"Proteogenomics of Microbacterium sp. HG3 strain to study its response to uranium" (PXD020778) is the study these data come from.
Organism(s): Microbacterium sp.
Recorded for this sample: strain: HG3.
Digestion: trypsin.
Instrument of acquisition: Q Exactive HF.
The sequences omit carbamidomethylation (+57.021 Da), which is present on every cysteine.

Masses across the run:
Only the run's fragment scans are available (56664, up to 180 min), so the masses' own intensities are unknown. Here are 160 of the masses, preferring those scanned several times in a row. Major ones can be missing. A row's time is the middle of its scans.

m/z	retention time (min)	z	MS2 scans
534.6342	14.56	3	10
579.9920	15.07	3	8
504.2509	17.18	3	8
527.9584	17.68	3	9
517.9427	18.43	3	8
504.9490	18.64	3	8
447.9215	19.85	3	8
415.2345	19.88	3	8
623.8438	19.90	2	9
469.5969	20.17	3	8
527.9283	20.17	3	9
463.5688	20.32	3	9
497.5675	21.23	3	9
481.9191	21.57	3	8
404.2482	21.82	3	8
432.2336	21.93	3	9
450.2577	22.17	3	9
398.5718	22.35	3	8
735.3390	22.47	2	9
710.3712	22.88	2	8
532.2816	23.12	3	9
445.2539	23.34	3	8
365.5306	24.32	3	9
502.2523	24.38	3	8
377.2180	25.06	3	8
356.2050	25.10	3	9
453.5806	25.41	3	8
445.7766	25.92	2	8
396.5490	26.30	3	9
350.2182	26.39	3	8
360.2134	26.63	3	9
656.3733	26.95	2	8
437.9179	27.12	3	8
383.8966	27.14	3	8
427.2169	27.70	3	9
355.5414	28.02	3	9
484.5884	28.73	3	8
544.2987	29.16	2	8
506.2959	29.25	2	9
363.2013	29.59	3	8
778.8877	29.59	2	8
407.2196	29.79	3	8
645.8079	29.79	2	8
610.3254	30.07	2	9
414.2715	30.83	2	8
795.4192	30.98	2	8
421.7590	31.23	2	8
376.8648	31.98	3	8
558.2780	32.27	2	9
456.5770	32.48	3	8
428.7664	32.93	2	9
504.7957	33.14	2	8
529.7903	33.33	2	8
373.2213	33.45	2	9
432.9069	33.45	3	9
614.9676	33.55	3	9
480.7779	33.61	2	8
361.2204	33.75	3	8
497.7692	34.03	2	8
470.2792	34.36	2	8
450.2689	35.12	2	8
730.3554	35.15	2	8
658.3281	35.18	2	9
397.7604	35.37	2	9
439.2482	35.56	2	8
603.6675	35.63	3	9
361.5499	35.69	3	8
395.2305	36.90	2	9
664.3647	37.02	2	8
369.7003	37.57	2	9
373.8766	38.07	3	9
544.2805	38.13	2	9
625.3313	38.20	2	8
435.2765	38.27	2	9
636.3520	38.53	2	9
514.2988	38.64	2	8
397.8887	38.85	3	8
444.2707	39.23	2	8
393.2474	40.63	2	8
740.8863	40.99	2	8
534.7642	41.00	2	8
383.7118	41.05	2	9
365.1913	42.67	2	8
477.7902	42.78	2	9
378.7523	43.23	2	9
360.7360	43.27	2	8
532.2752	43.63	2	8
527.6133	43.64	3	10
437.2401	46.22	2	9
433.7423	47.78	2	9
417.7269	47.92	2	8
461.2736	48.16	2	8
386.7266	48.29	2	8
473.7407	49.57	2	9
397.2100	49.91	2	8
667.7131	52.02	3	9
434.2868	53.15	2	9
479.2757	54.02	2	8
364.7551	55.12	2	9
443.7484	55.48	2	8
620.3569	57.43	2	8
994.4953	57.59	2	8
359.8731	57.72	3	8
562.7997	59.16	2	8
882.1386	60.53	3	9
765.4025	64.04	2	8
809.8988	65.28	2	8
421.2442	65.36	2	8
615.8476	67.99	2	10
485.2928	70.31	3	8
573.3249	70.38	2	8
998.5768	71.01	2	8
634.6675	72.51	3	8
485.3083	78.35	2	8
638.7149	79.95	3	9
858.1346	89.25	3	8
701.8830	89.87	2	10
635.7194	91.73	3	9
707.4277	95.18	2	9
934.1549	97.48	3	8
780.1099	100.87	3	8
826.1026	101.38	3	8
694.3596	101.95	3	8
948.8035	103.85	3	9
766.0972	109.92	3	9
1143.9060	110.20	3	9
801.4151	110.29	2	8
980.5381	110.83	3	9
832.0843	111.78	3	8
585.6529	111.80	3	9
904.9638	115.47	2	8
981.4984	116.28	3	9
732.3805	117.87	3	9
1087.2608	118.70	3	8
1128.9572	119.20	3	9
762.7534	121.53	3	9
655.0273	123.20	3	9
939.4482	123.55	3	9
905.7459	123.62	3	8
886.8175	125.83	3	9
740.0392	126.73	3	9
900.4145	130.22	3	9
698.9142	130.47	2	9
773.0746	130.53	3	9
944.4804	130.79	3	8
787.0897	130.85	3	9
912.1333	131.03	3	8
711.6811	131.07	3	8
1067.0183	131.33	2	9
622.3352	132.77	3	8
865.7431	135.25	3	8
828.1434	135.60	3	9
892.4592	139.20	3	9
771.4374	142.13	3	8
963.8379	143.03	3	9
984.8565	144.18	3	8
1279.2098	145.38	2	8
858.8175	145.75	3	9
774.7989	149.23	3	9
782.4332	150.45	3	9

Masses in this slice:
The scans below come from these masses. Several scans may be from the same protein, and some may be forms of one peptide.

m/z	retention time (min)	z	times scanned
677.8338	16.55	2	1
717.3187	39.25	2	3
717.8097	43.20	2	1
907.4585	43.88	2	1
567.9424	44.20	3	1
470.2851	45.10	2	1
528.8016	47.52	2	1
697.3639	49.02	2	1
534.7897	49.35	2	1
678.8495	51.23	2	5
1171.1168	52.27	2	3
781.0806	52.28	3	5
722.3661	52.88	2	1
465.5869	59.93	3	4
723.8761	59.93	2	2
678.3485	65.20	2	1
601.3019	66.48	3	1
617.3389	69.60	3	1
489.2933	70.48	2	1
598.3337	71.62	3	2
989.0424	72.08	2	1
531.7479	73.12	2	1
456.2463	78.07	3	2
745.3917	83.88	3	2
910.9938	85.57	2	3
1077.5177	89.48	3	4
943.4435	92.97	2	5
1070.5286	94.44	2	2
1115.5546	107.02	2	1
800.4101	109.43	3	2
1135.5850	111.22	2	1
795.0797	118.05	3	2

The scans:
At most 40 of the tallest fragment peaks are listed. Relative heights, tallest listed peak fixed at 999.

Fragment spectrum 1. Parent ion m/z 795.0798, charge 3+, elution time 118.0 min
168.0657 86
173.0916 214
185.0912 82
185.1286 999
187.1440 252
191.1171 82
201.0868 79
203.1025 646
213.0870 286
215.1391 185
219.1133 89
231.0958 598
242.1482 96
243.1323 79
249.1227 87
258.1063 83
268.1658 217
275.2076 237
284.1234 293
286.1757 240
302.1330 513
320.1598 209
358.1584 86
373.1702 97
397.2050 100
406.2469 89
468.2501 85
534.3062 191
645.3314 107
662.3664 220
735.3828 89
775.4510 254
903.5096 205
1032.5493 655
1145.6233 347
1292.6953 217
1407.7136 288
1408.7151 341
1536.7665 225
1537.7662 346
Candidate sequences:
#1 LATEAFTLEDFLEQLQQMKK (99%)
Labelled peaks: b2 = 185.1286, y8 = 1032.5493, internal-TE-CO = 203.1025, internal-TE = 231.0958, internal-ATE = 302.1330, y9 = 1145.6233, y12 13C = 1537.7662, y11 13C = 1408.7151, internal-ATE-H2O = 284.1234, y11 = 1407.7136, internal-TE-H2O = 213.0870, y6 = 775.4510, internal-TL-CO = 187.1440, b3 = 286.1757, y2 = 275.2076, y12 = 1536.7665, y5 = 662.3664, b3-H2O = 268.1658, y10 = 1292.6953, internal-AT = 173.0916, internal-AFT = 320.1598, y7 = 903.5096, y4 = 534.3062, internal-TL = 215.1391, y5-NH3 = 645.3314, b4-H2O = 397.2050, internal-ATEA = 373.1702, internal-QL = 242.1482, y3 = 406.2469, internal-AF = 219.1133, internal-FT = 249.1227, internal-LED = 358.1584, b5-H2O = 468.2501, internal-EQ = 258.1063, internal-AF-CO = 191.1171, internal-LE = 243.1323, internal-EA = 201.0868

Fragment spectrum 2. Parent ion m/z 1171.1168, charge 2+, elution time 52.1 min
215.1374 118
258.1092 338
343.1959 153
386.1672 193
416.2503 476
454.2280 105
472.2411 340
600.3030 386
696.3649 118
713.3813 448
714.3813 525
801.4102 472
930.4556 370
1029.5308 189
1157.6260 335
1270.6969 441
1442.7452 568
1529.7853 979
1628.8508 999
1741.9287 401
Candidate sequences:
#1 TLQEQIVSGDIKVESPNSPTAK (99%)
Labelled peaks: y16 = 1628.8508, y15 = 1529.7853, y14 = 1442.7452, y7 = 714.3813, y4 = 416.2503, y8 = 801.4102, b6 = 713.3813, y12 = 1270.6969, y17 = 1741.9287, b5 = 600.3030, y9 = 930.4556, b4 = 472.2411, internal-QE = 258.1092, y11 = 1157.6260, internal-QEQ = 386.1672, y10 = 1029.5308, b3 = 343.1959, b6-NH3 = 696.3649, b2 = 215.1374, b4-H2O = 454.2280

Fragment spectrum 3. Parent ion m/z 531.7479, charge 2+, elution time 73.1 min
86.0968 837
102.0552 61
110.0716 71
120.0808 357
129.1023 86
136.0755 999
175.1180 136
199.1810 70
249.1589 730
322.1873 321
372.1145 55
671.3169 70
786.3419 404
Candidate sequences:
#1 YIDFSDFR (99%)
Labelled peaks: Imm-Y = 136.0755, Imm-L/I = 86.0968, a2 = 249.1589, y6 = 786.3419, Imm-F = 120.0808, y2 = 322.1873, y1 = 175.1180, y5 = 671.3169

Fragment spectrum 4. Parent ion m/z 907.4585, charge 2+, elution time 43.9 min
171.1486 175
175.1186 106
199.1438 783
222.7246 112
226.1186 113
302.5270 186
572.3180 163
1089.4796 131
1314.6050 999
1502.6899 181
Candidate sequences:
#1 VVLSTPQEMEQPTAQR (90%)
Labelled peaks: y11 = 1314.6050, b2 = 199.1438, y13 = 1502.6899, a2 = 171.1486, y5 = 572.3180, internal-PQ = 226.1186, y1 = 175.1186

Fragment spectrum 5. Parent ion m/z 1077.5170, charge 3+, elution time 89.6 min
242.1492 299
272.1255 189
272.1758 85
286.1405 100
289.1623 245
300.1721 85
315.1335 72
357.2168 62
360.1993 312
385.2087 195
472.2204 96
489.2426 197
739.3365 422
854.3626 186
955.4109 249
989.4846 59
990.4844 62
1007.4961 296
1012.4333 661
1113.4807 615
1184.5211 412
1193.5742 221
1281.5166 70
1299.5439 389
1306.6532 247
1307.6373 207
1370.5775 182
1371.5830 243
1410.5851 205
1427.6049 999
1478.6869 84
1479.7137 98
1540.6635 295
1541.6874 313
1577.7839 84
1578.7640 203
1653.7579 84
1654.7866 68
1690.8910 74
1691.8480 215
Candidate sequences:
#1 GALQGEGAHSVWIGDVLIGADATGTDSYEANR (99%)
Labelled peaks: y14 = 1427.6049, y9 = 1012.4333, y10 = 1113.4807, y6 = 739.3365, y11 = 1184.5211, y12 = 1299.5439, y3 = 360.1993, b3 = 242.1492, b11 = 1007.4961, y8 = 955.4109, b13 = 1306.6532, y2 = 289.1623, y13 13C = 1371.5830, b12 = 1193.5742, y14-NH3 = 1410.5851, y31-NH3²⁺ = 1578.7640, y4 = 489.2426, internal-IGDV = 385.2087, internal-GDV = 272.1255, y7 = 854.3626, y13 = 1370.5775, internal-IGD = 286.1405, y4-NH3 = 472.2204, internal-WI-CO = 272.1758, internal-WI = 300.1721, y16 = 1653.7579, b15 = 1478.6869, b16 = 1577.7839, b11-H2O 13C = 990.4844, b11-H2O = 989.4846

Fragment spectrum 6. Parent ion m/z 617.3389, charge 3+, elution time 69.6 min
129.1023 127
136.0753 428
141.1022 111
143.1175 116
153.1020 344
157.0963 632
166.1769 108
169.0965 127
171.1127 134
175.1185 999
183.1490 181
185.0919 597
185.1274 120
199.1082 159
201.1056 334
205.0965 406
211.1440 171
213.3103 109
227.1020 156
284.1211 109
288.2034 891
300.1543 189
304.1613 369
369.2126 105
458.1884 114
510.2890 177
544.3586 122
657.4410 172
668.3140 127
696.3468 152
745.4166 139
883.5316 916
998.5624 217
Candidate sequences:
#1 SPADSPLALDPELLQKR (99%)
Labelled peaks: y1 = 175.1185, y7 = 883.5316, a2 = 157.0963, b2 = 185.0919, y8 = 998.5624, internal-ALD = 300.1543, internal-PL-CO = 183.1490, internal-PLALD = 510.2890, y5 = 657.4410, internal-PL = 211.1440, internal-PE-CO = 199.1082, internal-PE = 227.1020, internal-PA = 169.0965, y4 = 544.3586, internal-LA = 185.1274, b5 = 458.1884, internal-PA-CO = 141.1022, internal-SPLA = 369.2126

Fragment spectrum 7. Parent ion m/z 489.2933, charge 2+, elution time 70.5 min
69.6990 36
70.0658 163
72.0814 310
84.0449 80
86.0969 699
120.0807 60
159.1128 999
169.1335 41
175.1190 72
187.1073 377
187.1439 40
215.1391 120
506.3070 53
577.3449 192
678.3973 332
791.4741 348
Candidate sequences:
#1 SVLTAAFLR (99%)
Labelled peaks: a2 = 159.1128, Imm-L/I = 86.0969, b2 = 187.1073, y7 = 791.4741, y6 = 678.3973, Imm-V = 72.0814, y5 = 577.3449, internal-LT = 215.1391, y1 = 175.1190, Imm-F = 120.0807, y4 = 506.3070, internal-LT-CO = 187.1439

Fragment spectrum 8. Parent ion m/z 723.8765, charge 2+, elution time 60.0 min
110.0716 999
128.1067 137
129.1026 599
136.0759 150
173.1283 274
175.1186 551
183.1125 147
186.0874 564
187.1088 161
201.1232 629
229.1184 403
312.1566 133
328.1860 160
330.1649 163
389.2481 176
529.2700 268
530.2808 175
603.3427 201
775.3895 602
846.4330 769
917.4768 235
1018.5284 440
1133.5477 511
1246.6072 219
Candidate sequences:
#1 VTIDTAAGDVDITR (99%)
Labelled peaks: y8 = 846.4330, b2 = 201.1232, y7 = 775.3895, y1 = 175.1186, y11 = 1133.5477, y10 = 1018.5284, internal-ID = 229.1184, a2 = 173.1283, y9 = 917.4768, y12 = 1246.6072, y5 = 603.3427, y3 = 389.2481, b5 = 530.2808, internal-TID = 330.1649, internal-VDI = 328.1860, b2-H2O = 183.1125, internal-TID-H2O = 312.1566

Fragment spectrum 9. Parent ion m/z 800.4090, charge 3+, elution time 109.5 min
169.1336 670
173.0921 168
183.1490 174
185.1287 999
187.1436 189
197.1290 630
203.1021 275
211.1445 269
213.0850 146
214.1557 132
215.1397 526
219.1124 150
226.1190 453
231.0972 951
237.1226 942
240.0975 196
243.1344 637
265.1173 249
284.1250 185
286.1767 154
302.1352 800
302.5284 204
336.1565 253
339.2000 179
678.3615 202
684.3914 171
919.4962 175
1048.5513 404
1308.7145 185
Against scan 1, the neutral mass is about 15.99 Da heavier. Shared peaks include scan 1's b2 and b3. Moved by the same mass: that scan's y5 to 678.3615, y7 to 919.4962, y8 to 1048.5513.
Candidate sequences:
#1 LATEAFTLEDFLEQLQQM(+15.99)KK (90%)
Labelled peaks: b2 = 185.1287, y8 = 1048.5513, y5 = 678.3615, y10 = 1308.7145, y7 = 919.4962, b3 = 286.1767

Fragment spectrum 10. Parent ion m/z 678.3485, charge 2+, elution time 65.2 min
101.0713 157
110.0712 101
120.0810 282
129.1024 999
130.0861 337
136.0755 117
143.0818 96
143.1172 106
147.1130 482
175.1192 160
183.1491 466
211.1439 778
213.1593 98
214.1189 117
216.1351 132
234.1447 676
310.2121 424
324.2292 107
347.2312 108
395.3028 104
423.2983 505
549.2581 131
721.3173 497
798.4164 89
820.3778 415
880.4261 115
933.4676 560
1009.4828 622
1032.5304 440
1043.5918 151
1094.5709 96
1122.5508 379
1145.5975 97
Candidate sequences:
#1 NSLDRFFEISK (90%)
Labelled peaks: y1-H2O = 129.1024, y2 = 234.1447, b8 = 1009.4828, y1 = 147.1130, b9 = 1122.5508, y1-NH3 = 130.0861, Imm-F = 120.0810, y2-H2O = 216.1351, b7 = 880.4261, y3 = 347.2312

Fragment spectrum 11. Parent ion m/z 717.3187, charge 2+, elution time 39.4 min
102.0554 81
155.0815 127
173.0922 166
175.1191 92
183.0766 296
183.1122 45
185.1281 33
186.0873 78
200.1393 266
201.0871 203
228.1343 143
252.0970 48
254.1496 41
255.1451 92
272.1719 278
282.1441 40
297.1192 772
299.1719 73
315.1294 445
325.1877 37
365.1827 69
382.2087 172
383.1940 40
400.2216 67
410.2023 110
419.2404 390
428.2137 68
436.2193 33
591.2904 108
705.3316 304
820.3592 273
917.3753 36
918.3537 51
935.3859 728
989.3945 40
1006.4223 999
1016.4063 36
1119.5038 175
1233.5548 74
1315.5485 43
Candidate sequences:
#1 EANLADDNGDFPR (99%)
Labelled peaks: y9 = 1006.4223, b3-H2O = 297.1192, y8 = 935.3859, b3 = 315.1294, y3 = 419.2404, y6 = 705.3316, b2-H2O = 183.0766, y2 = 272.1719, y7 = 820.3592, internal-NL-CO = 200.1393, b2 = 201.0871, y10 = 1119.5038, a2 = 173.0922, internal-NL = 228.1343, b4-H2O = 410.2023, y5 = 591.2904, y2-NH3 = 255.1451, y1 = 175.1191, a1 = 102.0554, internal-AN = 186.0873, y11 = 1233.5548, internal-ANL = 299.1719, b4 = 428.2137, a4 = 400.2216, y8-NH3 = 918.3537, y9-NH3 = 989.3945, y8-H2O = 917.3753, internal-LA = 185.1281

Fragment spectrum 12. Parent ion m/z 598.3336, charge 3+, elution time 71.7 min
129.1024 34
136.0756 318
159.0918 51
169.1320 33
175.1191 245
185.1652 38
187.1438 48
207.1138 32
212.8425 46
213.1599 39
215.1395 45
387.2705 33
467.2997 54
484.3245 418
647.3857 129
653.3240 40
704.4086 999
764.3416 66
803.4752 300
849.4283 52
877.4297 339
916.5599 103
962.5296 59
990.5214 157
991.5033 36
Candidate sequences:
#1 ITWHGPGQLVGYPIVR (99%)
Labelled peaks: y6 = 704.4086, y4 = 484.3245, b8 = 877.4297, Imm-Y = 136.0756, y7 = 803.4752, y1 = 175.1191, b9 = 990.5214, y5 = 647.3857, y8 = 916.5599, y4-NH3 = 467.2997, Imm-W = 159.0918, a2 = 187.1438, b2 = 215.1395, internal-LV = 213.1599, internal-LV-CO = 185.1652, y3 = 387.2705

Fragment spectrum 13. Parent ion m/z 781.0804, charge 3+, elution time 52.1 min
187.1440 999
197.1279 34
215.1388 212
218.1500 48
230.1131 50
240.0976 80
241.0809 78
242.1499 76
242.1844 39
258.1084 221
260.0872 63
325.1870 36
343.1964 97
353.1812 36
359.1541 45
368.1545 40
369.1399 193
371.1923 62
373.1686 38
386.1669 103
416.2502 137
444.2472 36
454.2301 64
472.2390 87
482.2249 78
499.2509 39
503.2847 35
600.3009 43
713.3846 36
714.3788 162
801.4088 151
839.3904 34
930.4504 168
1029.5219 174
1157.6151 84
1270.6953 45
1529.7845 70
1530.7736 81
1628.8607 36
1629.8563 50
The same neutral mass as scan 2, at another charge and at about the same time. Recurring here: scan 2's y7, y8, y9, y10, y11, y12, y15 and y16.
Candidate sequences:
#1 TLQEQIVSGDIKVESPNSPTAK (99%)
Labelled peaks: a2 = 187.1440, internal-QE = 258.1084, b2 = 215.1388, y10 = 1029.5219, y9 = 930.4504, y7 = 714.3788, y8 = 801.4088, y4 = 416.2502, internal-QEQ = 386.1669, b3 = 343.1964, b4 = 472.2390, y11 = 1157.6151, internal-QE-H2O = 240.0976, internal-LQ = 242.1499, y15 = 1529.7845, b4-H2O = 454.2301, internal-SGD = 260.0872, internal-LQE = 371.1923, y16 13C = 1629.8563, internal-QE-CO = 230.1131, y2 = 218.1500, y12 = 1270.6953, internal-VSGD = 359.1541, b5 = 600.3009, internal-QEQ-H2O = 368.1545, internal-LQEQ = 499.2509, internal-IK = 242.1844, internal-SGDI = 373.1686, y16 = 1628.8607, b3-H2O = 325.1870, b6 = 713.3846, internal-LQE-H2O = 353.1812, a4 = 444.2472, y5 = 503.2847, b2-H2O = 197.1279

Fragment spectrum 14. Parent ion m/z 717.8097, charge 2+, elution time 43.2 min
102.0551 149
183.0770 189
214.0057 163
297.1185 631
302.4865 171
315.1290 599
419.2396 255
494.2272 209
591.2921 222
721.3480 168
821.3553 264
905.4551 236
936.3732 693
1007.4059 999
Relative to scan 11, this peptide measures about 0.98 Da heavier. Shared peaks include scan 11's b3, y3 and y5. Shifted by that mass: that scan's y7 to 821.3553, y8 to 936.3732, y9 to 1007.4059.
Candidate sequences:
#1 EANLADDN(+0.98)GDFPR (98%)
Labelled peaks: y9 = 1007.4059, y8 = 936.3732, b3-H2O = 297.1185, b3 = 315.1290, y7 = 821.3553, y3 = 419.2396, y5 = 591.2921, b2-H2O = 183.0770, a1 = 102.0551

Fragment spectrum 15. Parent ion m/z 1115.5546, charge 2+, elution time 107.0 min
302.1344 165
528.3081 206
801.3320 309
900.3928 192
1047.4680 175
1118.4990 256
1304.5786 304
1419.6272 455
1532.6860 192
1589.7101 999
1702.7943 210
Candidate sequences:
#1 LLSDVIGLDWAFVHEEACR (99%)
Labelled peaks: y13 = 1589.7101, y11 = 1419.6272, y6 = 801.3320, y10 = 1304.5786, y9 = 1118.4990, y14 = 1702.7943, b5 = 528.3081, y7 = 900.3928, y12 = 1532.6860, y8 = 1047.4680, internal-SDV = 302.1344

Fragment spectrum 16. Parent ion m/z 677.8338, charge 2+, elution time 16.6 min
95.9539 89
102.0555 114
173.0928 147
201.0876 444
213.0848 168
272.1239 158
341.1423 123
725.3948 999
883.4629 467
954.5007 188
Candidate sequences:
#1 EAAEASAPAPEGVR (90%)
Labelled peaks: y7 = 725.3948, y9 = 883.4629, b2 = 201.0876, y10 = 954.5007, b3 = 272.1239, a2 = 173.0928, a1 = 102.0555

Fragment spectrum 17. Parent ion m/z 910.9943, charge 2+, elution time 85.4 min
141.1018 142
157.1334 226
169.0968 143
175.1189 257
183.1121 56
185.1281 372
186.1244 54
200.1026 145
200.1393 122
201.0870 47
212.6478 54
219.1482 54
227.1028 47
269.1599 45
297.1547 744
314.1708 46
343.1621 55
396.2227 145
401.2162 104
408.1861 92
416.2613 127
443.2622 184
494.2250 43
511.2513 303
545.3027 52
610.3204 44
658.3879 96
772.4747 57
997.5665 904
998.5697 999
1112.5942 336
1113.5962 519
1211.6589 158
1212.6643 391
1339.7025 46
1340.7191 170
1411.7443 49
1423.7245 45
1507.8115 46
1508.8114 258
Candidate sequences:
#1 LAEPAQVDPELLEQLR (99%)
Labelled peaks: y8 13C = 998.5697, y8 = 997.5665, internal-PAQ = 297.1547, b2 = 185.1281, y9 = 1112.5942, internal-PAQVD = 511.2513, y1 = 175.1189, a2 = 157.1334, y10 = 1211.6589, internal-PAQV = 396.2227, y3 = 416.2613, y5 = 658.3879, internal-QVD = 343.1621, y4 = 545.3027, y13 = 1507.8115, b3 = 314.1708, b6 = 610.3204

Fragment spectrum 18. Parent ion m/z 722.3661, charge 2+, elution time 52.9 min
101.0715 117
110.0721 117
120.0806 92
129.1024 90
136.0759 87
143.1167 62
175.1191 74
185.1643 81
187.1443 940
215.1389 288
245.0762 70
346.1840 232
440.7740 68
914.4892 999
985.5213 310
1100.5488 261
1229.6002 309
Candidate sequences:
#1 TLEDAPCIVVGNR (99%)
Labelled peaks: y8 = 914.4892, a2 = 187.1443, y9 = 985.5213, y11 = 1229.6002, b2 = 215.1389, y10 = 1100.5488, y3 = 346.1840, y1 = 175.1191, internal-ED = 245.0762

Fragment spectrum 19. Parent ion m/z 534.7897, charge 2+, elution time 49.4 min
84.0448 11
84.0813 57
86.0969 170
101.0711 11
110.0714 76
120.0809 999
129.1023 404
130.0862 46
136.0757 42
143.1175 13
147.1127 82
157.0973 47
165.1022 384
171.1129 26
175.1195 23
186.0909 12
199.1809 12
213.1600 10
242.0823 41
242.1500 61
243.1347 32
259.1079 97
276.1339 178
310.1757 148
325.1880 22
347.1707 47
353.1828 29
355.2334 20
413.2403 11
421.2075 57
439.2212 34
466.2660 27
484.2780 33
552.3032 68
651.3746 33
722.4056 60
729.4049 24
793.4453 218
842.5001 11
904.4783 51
Candidate sequences:
#1 FQAAVLEYK (99%)
Labelled peaks: Imm-F = 120.0809, y1-H2O = 129.1023, y7 = 793.4453, b2 = 276.1339, Imm-L/I = 86.0969, y2 = 310.1757, b2-NH3 = 259.1079, y1 = 147.1127, y4 = 552.3032, internal-AAV = 242.1500, y6 = 722.4056, y3-H2O = 421.2075, Imm-K-NH3 = 84.0813, y8-NH3 = 904.4783, b3 = 347.1707, y1-NH3 = 130.0862, Imm-Y = 136.0757, y3 = 439.2212, y5 = 651.3746, internal-LE = 243.1347, internal-AV = 171.1129, internal-AAVL = 355.2334, internal-AV-CO = 143.1175, Imm-E-H2O = 84.0448, internal-AVLE = 413.2403, Imm-Q = 101.0711, internal-VL = 213.1600

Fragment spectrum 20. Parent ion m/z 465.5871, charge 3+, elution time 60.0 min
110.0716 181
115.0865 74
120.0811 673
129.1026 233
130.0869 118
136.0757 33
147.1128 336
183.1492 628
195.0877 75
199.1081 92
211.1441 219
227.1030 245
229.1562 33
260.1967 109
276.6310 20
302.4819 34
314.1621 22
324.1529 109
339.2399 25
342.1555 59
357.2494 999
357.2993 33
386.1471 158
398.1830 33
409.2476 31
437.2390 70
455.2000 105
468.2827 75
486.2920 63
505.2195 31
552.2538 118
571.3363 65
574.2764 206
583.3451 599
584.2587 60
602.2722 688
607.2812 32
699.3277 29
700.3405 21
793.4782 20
Candidate sequences: unassigned

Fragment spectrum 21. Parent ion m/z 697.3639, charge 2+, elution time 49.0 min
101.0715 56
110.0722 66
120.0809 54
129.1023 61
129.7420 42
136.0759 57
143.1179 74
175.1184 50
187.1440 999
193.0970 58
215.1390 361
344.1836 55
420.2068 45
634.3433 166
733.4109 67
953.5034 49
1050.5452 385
Candidate sequences:
#1 TIEPGYVTIGTDK (99%)
Labelled peaks: a2 = 187.1440, y10 = 1050.5452, b2 = 215.1390, y6 = 634.3433, y7 = 733.4109, y1-H2O = 129.1023, Imm-Y = 136.0759, b3 = 344.1836, y9 = 953.5034, y4 = 420.2068

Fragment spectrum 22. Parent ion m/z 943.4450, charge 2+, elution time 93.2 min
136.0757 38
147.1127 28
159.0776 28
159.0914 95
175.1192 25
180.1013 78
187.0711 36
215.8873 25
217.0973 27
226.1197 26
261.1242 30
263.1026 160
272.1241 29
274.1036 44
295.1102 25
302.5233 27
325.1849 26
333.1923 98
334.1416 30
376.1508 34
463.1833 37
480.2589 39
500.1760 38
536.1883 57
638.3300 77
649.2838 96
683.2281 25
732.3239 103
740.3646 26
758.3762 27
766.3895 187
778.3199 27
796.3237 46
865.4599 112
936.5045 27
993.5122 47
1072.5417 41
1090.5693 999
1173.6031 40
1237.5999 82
Candidate sequences:
#1 FDASDLM(+15.99)PGAVGAGTFWK (99%)
Labelled peaks: y11 = 1090.5693, y7 = 766.3895, b2 = 263.1026, y8 = 865.4599, b7-CH4SO = 732.3239, y2 = 333.1923, b6 = 649.2838, Imm-W = 159.0914, y12 = 1237.5999, y5 = 638.3300, b5 = 536.1883, y10 = 993.5122, b7 = 796.3237, internal-DAS = 274.1036, y11-H2O = 1072.5417, y12-CH4SO = 1173.6031, y3 = 480.2589, internal-SDLM(+15.99) = 463.1833, internal-DA = 187.0711, internal-DLM(+15.99) = 376.1508, b3 = 334.1416, internal-AS = 159.0776, y1 = 147.1127, b7-H2O = 778.3199, y9 = 936.5045, internal-PGA = 226.1197, internal-PGAV = 325.1849

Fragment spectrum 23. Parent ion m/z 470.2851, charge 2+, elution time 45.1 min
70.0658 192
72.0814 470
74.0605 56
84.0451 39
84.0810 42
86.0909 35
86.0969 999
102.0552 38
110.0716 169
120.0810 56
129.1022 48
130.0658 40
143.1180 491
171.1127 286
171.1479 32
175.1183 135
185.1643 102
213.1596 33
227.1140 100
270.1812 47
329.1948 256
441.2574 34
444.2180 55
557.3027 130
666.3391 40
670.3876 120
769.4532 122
Candidate sequences:
#1 AVVLLDGPR (99%)
Labelled peaks: Imm-L/I = 86.0969, a2 = 143.1180, Imm-V = 72.0814, b2 = 171.1127, y3 = 329.1948, Imm-P = 70.0658, y1 = 175.1183, y5 = 557.3027, y7 = 769.4532, y6 = 670.3876, internal-VL-CO = 185.1643, y4 = 444.2180, b3 = 270.1812, internal-VL = 213.1596

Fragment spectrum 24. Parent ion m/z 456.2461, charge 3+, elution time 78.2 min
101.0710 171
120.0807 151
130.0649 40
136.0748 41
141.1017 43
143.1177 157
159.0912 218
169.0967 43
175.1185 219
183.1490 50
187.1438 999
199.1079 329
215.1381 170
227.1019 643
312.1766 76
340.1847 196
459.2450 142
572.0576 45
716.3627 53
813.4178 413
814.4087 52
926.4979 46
Candidate sequences:
#1 TLPELPAWFHR (99%)
Labelled peaks: a2 = 187.1438, internal-PE = 227.1019, y6 = 813.4178, internal-PE-CO = 199.1079, y1 = 175.1185, Imm-W = 159.0912, internal-LPE = 340.1847, b2 = 215.1381, Imm-F = 120.0807, y3 = 459.2450, y2 = 312.1766, y5 = 716.3627, y7 = 926.4979, internal-PA = 169.0967, internal-PA-CO = 141.1017

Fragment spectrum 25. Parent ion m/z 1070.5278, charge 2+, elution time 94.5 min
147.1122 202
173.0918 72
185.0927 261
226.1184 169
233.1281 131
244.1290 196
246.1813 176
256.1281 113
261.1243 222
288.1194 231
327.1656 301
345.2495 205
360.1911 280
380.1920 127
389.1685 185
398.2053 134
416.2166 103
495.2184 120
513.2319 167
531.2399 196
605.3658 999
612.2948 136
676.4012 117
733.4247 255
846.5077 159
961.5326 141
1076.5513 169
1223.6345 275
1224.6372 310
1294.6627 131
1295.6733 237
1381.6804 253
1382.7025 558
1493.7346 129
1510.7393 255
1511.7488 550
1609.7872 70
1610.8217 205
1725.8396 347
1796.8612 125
Candidate sequences:
#1 AATTADVESAFDDLGAPYVVK (99%)
Labelled peaks: y5 = 605.3658, y11 13C = 1224.6372, b4-H2O = 327.1656, internal-PYV = 360.1911, y11 = 1223.6345, y14 = 1510.7393, y7 = 733.4247, y13 = 1381.6804, internal-TAD = 288.1194, internal-PY = 261.1243, y3 = 345.2495, y1 = 147.1122, b6 = 531.2399, b3 = 244.1290, internal-TTAD = 389.1685, y2 = 246.1813, y10 = 1076.5513, b3-H2O = 226.1184, b6-H2O = 513.2319, y8 = 846.5077, y9 = 961.5326, b7-H2O = 612.2948, b5-H2O = 398.2053, y12 = 1294.6627, internal-PY-CO = 233.1281, y6 = 676.4012, b5 = 416.2166, internal-AT = 173.0918, y15 = 1609.7872

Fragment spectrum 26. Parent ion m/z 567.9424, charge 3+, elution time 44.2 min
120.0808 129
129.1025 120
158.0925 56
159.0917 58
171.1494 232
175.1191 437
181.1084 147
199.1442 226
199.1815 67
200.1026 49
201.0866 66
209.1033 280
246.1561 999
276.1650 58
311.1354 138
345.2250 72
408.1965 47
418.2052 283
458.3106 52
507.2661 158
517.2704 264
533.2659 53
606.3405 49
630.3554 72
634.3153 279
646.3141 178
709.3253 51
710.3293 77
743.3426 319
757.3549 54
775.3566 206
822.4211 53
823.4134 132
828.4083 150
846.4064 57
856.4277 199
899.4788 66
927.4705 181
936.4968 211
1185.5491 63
Candidate sequences:
#1 VWRDGELAEEVGDAR (99%)
Labelled peaks: y2 = 246.1561, y1 = 175.1191, b6 = 743.3426, y4 = 418.2052, y5 = 517.2704, y7 = 775.3566, b7 = 856.4277, b8 = 927.4705, y6 = 646.3141, internal-AE = 201.0866, b10 = 1185.5491, Imm-W = 159.0917, y8 = 846.4064, y1-NH3 = 158.0925, y7-H2O = 757.3549

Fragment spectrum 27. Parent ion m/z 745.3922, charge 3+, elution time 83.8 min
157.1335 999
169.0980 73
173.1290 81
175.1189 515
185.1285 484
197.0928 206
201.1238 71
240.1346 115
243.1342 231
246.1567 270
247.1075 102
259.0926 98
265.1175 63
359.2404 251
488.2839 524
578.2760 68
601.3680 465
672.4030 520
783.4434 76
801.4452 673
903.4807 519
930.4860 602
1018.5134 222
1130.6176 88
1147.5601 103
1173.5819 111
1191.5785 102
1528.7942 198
Candidate sequences:
#1 AIYTEKPTAESLEEALELAR (99%)
Labelled peaks: a2 = 157.1335, y7 = 801.4452, y8 = 930.4860, y4 = 488.2839, y6 = 672.4030, y1 = 175.1189, b2 = 185.1285, y5 = 601.3680, y2 = 246.1567, y3 = 359.2404, internal-LE = 243.1342, y14 = 1528.7942, b11-H2O = 1173.5819, internal-YT-H2O = 247.1075, b11 = 1191.5785, internal-EE = 259.0926, y10 = 1130.6176, internal-SL-CO = 173.1290, y7-H2O = 783.4434, internal-SL = 201.1238, b5 = 578.2760, internal-YT = 265.1175

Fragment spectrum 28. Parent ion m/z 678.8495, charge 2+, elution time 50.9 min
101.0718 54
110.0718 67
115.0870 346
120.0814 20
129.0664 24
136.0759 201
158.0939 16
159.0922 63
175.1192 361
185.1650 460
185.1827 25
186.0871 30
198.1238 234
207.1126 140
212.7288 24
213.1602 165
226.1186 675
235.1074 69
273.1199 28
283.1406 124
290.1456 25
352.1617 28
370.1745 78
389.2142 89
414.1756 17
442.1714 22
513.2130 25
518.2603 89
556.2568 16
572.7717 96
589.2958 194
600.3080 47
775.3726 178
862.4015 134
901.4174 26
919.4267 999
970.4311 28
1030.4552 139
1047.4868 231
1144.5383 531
Candidate sequences:
#1 VLPQGSWAEVDR (99%)
Labelled peaks: y8 = 919.4267, internal-PQ = 226.1186, y10 = 1144.5383, a2 = 185.1650, y1 = 175.1192, internal-PQ-CO = 198.1238, y9 = 1047.4868, y5 = 589.2958, y6 = 775.3726, b2 = 213.1602, y9-NH3 = 1030.4552, y7 = 862.4015, internal-PQG = 283.1406, y10²⁺ = 572.7717, y3 = 389.2142, y4 = 518.2603, internal-PQGS = 370.1745, Imm-W = 159.0922, Imm-Q = 101.0718, internal-QG = 186.0871, y2-NH3 = 273.1199, y8-H2O = 901.4174, y2 = 290.1456, y1-NH3 = 158.0939

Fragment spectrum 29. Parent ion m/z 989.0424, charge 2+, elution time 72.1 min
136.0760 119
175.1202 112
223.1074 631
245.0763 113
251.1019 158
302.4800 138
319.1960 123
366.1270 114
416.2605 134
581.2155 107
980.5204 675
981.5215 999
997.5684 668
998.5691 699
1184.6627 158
Compared with scan 17, the neutral mass is about 156.10 Da heavier. Recurring here: that scan's y1, y3 and y8.
Candidate sequences:
#1 RLAEPAQVDPELLEQLR (60%)
#2 none of these (40%)
Labelled peaks: y8 13C = 998.5691, b9 = 980.5204, y8 = 997.5684, y3 = 416.2605, y1 = 175.1202

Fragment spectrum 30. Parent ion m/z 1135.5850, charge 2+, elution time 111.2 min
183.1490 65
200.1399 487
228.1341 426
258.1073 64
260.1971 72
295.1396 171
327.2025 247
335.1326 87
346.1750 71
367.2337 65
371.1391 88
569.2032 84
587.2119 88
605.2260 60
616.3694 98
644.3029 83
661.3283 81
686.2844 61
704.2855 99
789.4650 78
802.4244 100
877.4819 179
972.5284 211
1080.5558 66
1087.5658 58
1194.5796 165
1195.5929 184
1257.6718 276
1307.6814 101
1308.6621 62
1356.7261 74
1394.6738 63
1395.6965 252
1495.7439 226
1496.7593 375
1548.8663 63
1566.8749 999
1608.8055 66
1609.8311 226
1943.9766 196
Candidate sequences:
#1 EAGMTDVPIVGIDGIADGLEAVK (90%)
Labelled peaks: y16 = 1566.8749, y13 = 1257.6718, y10 = 972.5284, y8 = 802.4244, b7 = 704.2855, y6 = 616.3694, b6-H2O = 587.2119, b4-H2O = 371.1391, y14 = 1356.7261, internal-PIVG = 367.2337, b3 = 258.1073, y16-H2O = 1548.8663, b7-H2O = 686.2844, b6 = 605.2260, y11 = 1087.5658

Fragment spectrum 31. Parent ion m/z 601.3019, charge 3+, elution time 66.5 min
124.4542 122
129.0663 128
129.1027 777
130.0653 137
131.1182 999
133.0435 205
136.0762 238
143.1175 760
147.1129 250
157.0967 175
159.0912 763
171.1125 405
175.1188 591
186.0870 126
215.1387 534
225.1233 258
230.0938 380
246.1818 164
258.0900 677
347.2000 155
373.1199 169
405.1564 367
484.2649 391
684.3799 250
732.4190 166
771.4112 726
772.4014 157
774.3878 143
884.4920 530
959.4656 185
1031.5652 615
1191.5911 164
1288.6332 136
Candidate sequences:
#1 VGLEDPCFLSSIHTAR (99%)
Labelled peaks: a2 = 129.1027, y7 = 771.4112, y9 = 1031.5652, y1 = 175.1188, y8 = 884.4920, y4 = 484.2649, internal-PCF = 405.1564, y6 = 684.3799, Imm-C(cam) = 133.0435, b2 = 157.0967, internal-DPC = 373.1199, y10 = 1191.5911, y3 = 347.2000, y11 = 1288.6332

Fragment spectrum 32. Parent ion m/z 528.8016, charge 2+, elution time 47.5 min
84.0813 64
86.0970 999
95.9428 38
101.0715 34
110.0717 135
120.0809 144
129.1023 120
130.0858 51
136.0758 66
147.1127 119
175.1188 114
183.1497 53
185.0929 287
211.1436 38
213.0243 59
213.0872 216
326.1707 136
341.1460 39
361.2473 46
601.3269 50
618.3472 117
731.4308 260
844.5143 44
Candidate sequences:
#1 DPILQETIK (99%)
Labelled peaks: Imm-L/I = 86.0970, a2 = 185.0929, y6 = 731.4308, b2 = 213.0872, b3 = 326.1707, y1-H2O = 129.1023, y1 = 147.1127, y5 = 618.3472, Imm-K-NH3 = 84.0813, internal-PI-CO = 183.1497, y1-NH3 = 130.0858, y3 = 361.2473, y7 = 844.5143, internal-PI = 211.1436, Imm-Q = 101.0715

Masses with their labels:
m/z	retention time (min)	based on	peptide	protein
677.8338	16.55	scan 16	EAAEASAPAPEGVR	-
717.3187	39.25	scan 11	EANLADDNGDFPR	NCS2 family permease (A0ACD4B9J7)
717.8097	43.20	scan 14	EANLADDN(+0.98)GDFPR	NCS2 family permease (A0ACD4B9J7)
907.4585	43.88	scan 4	VVLSTPQEMEQPTAQR	priA
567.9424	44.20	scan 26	VWRDGELAEEVGDAR	-
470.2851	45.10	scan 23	AVVLLDGPR	priA
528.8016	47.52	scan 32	DPILQETIK	Extracellular solute-binding protein (A0AAJ5V9D1)
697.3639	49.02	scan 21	TIEPGYVTIGTDK	-
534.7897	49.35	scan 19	FQAAVLEYK	-
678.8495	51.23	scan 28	VLPQGSWAEVDR	-
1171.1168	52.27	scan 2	TLQEQIVSGDIKVESPNSPTAK	-
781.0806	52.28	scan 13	TLQEQIVSGDIKVESPNSPTAK	-
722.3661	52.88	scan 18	TLEDAPCIVVGNR	priA
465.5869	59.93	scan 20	unassigned	-
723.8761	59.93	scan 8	VTIDTAAGDVDITR	-
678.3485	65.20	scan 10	NSLDRFFEISK	NCS2 family permease (A0ACD4B9J7)
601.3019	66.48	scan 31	VGLEDPCFLSSIHTAR	-
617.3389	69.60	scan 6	SPADSPLALDPELLQKR	-
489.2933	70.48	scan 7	SVLTAAFLR	-
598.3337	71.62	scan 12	ITWHGPGQLVGYPIVR	lipB
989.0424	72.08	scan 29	RLAEPAQVDPELLEQLR (uncertain)	DtxR family transcriptional regulator (A0A4Y4B1N6), if the peptide is right
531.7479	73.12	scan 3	YIDFSDFR	NCS2 family permease (A0ACD4B9J7)
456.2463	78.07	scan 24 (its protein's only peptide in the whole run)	TLPELPAWFHR	Glutamate--cysteine ligase (A0ACD4B1Q8) (rests on one peptide)
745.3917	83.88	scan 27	AIYTEKPTAESLEEALELAR	-
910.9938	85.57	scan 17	LAEPAQVDPELLEQLR	DtxR family transcriptional regulator (A0A4Y4B1N6)
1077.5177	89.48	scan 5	GALQGEGAHSVWIGDVLIGADATGTDSYEANR	-
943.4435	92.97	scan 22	FDASDLM(+15.99)PGAVGAGTFWK	Extracellular solute-binding protein (A0AAJ5V9D1)
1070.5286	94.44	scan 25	AATTADVESAFDDLGAPYVVK	-
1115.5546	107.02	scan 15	LLSDVIGLDWAFVHEEACR	DtxR family transcriptional regulator (A0A4Y4B1N6)
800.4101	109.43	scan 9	LATEAFTLEDFLEQLQQM(+15.99)KK	-
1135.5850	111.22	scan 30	EAGMTDVPIVGIDGIADGLEAVK	-
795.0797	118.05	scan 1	LATEAFTLEDFLEQLQQMKK	-

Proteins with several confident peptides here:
- Scans 3, 10, 11 and 14: 3 peptides of NCS2 family permease (NMQ05_05490, A0ACD4B9J7, Microbacterium maritypicum). These scans cover residues 15-25, 317-329 and 414-421 of its 491 residues.
- Scans 4, 18 and 23: 3 peptides of Probable replication restart protein PriA (priA, A0AAJ6AQR5, Microbacterium maritypicum). These scans cover residues 235-247, 327-342 and 480-488 of its 652 residues.
- Scans 15 and 17: 2 peptides of DtxR family transcriptional regulator (F6W70_04060, A0A4Y4B1N6, Microbacterium maritypicum). These scans cover residues 85-103 and 171-186 of its 233 residues. Scan 29 may belong here too.
- Scans 22 and 32: 2 peptides of Extracellular solute-binding protein (PWF71_13310, A0AAJ5V9D1, Microbacterium maritypicum). These scans cover residues 377-385 and 396-413 of its 438 residues.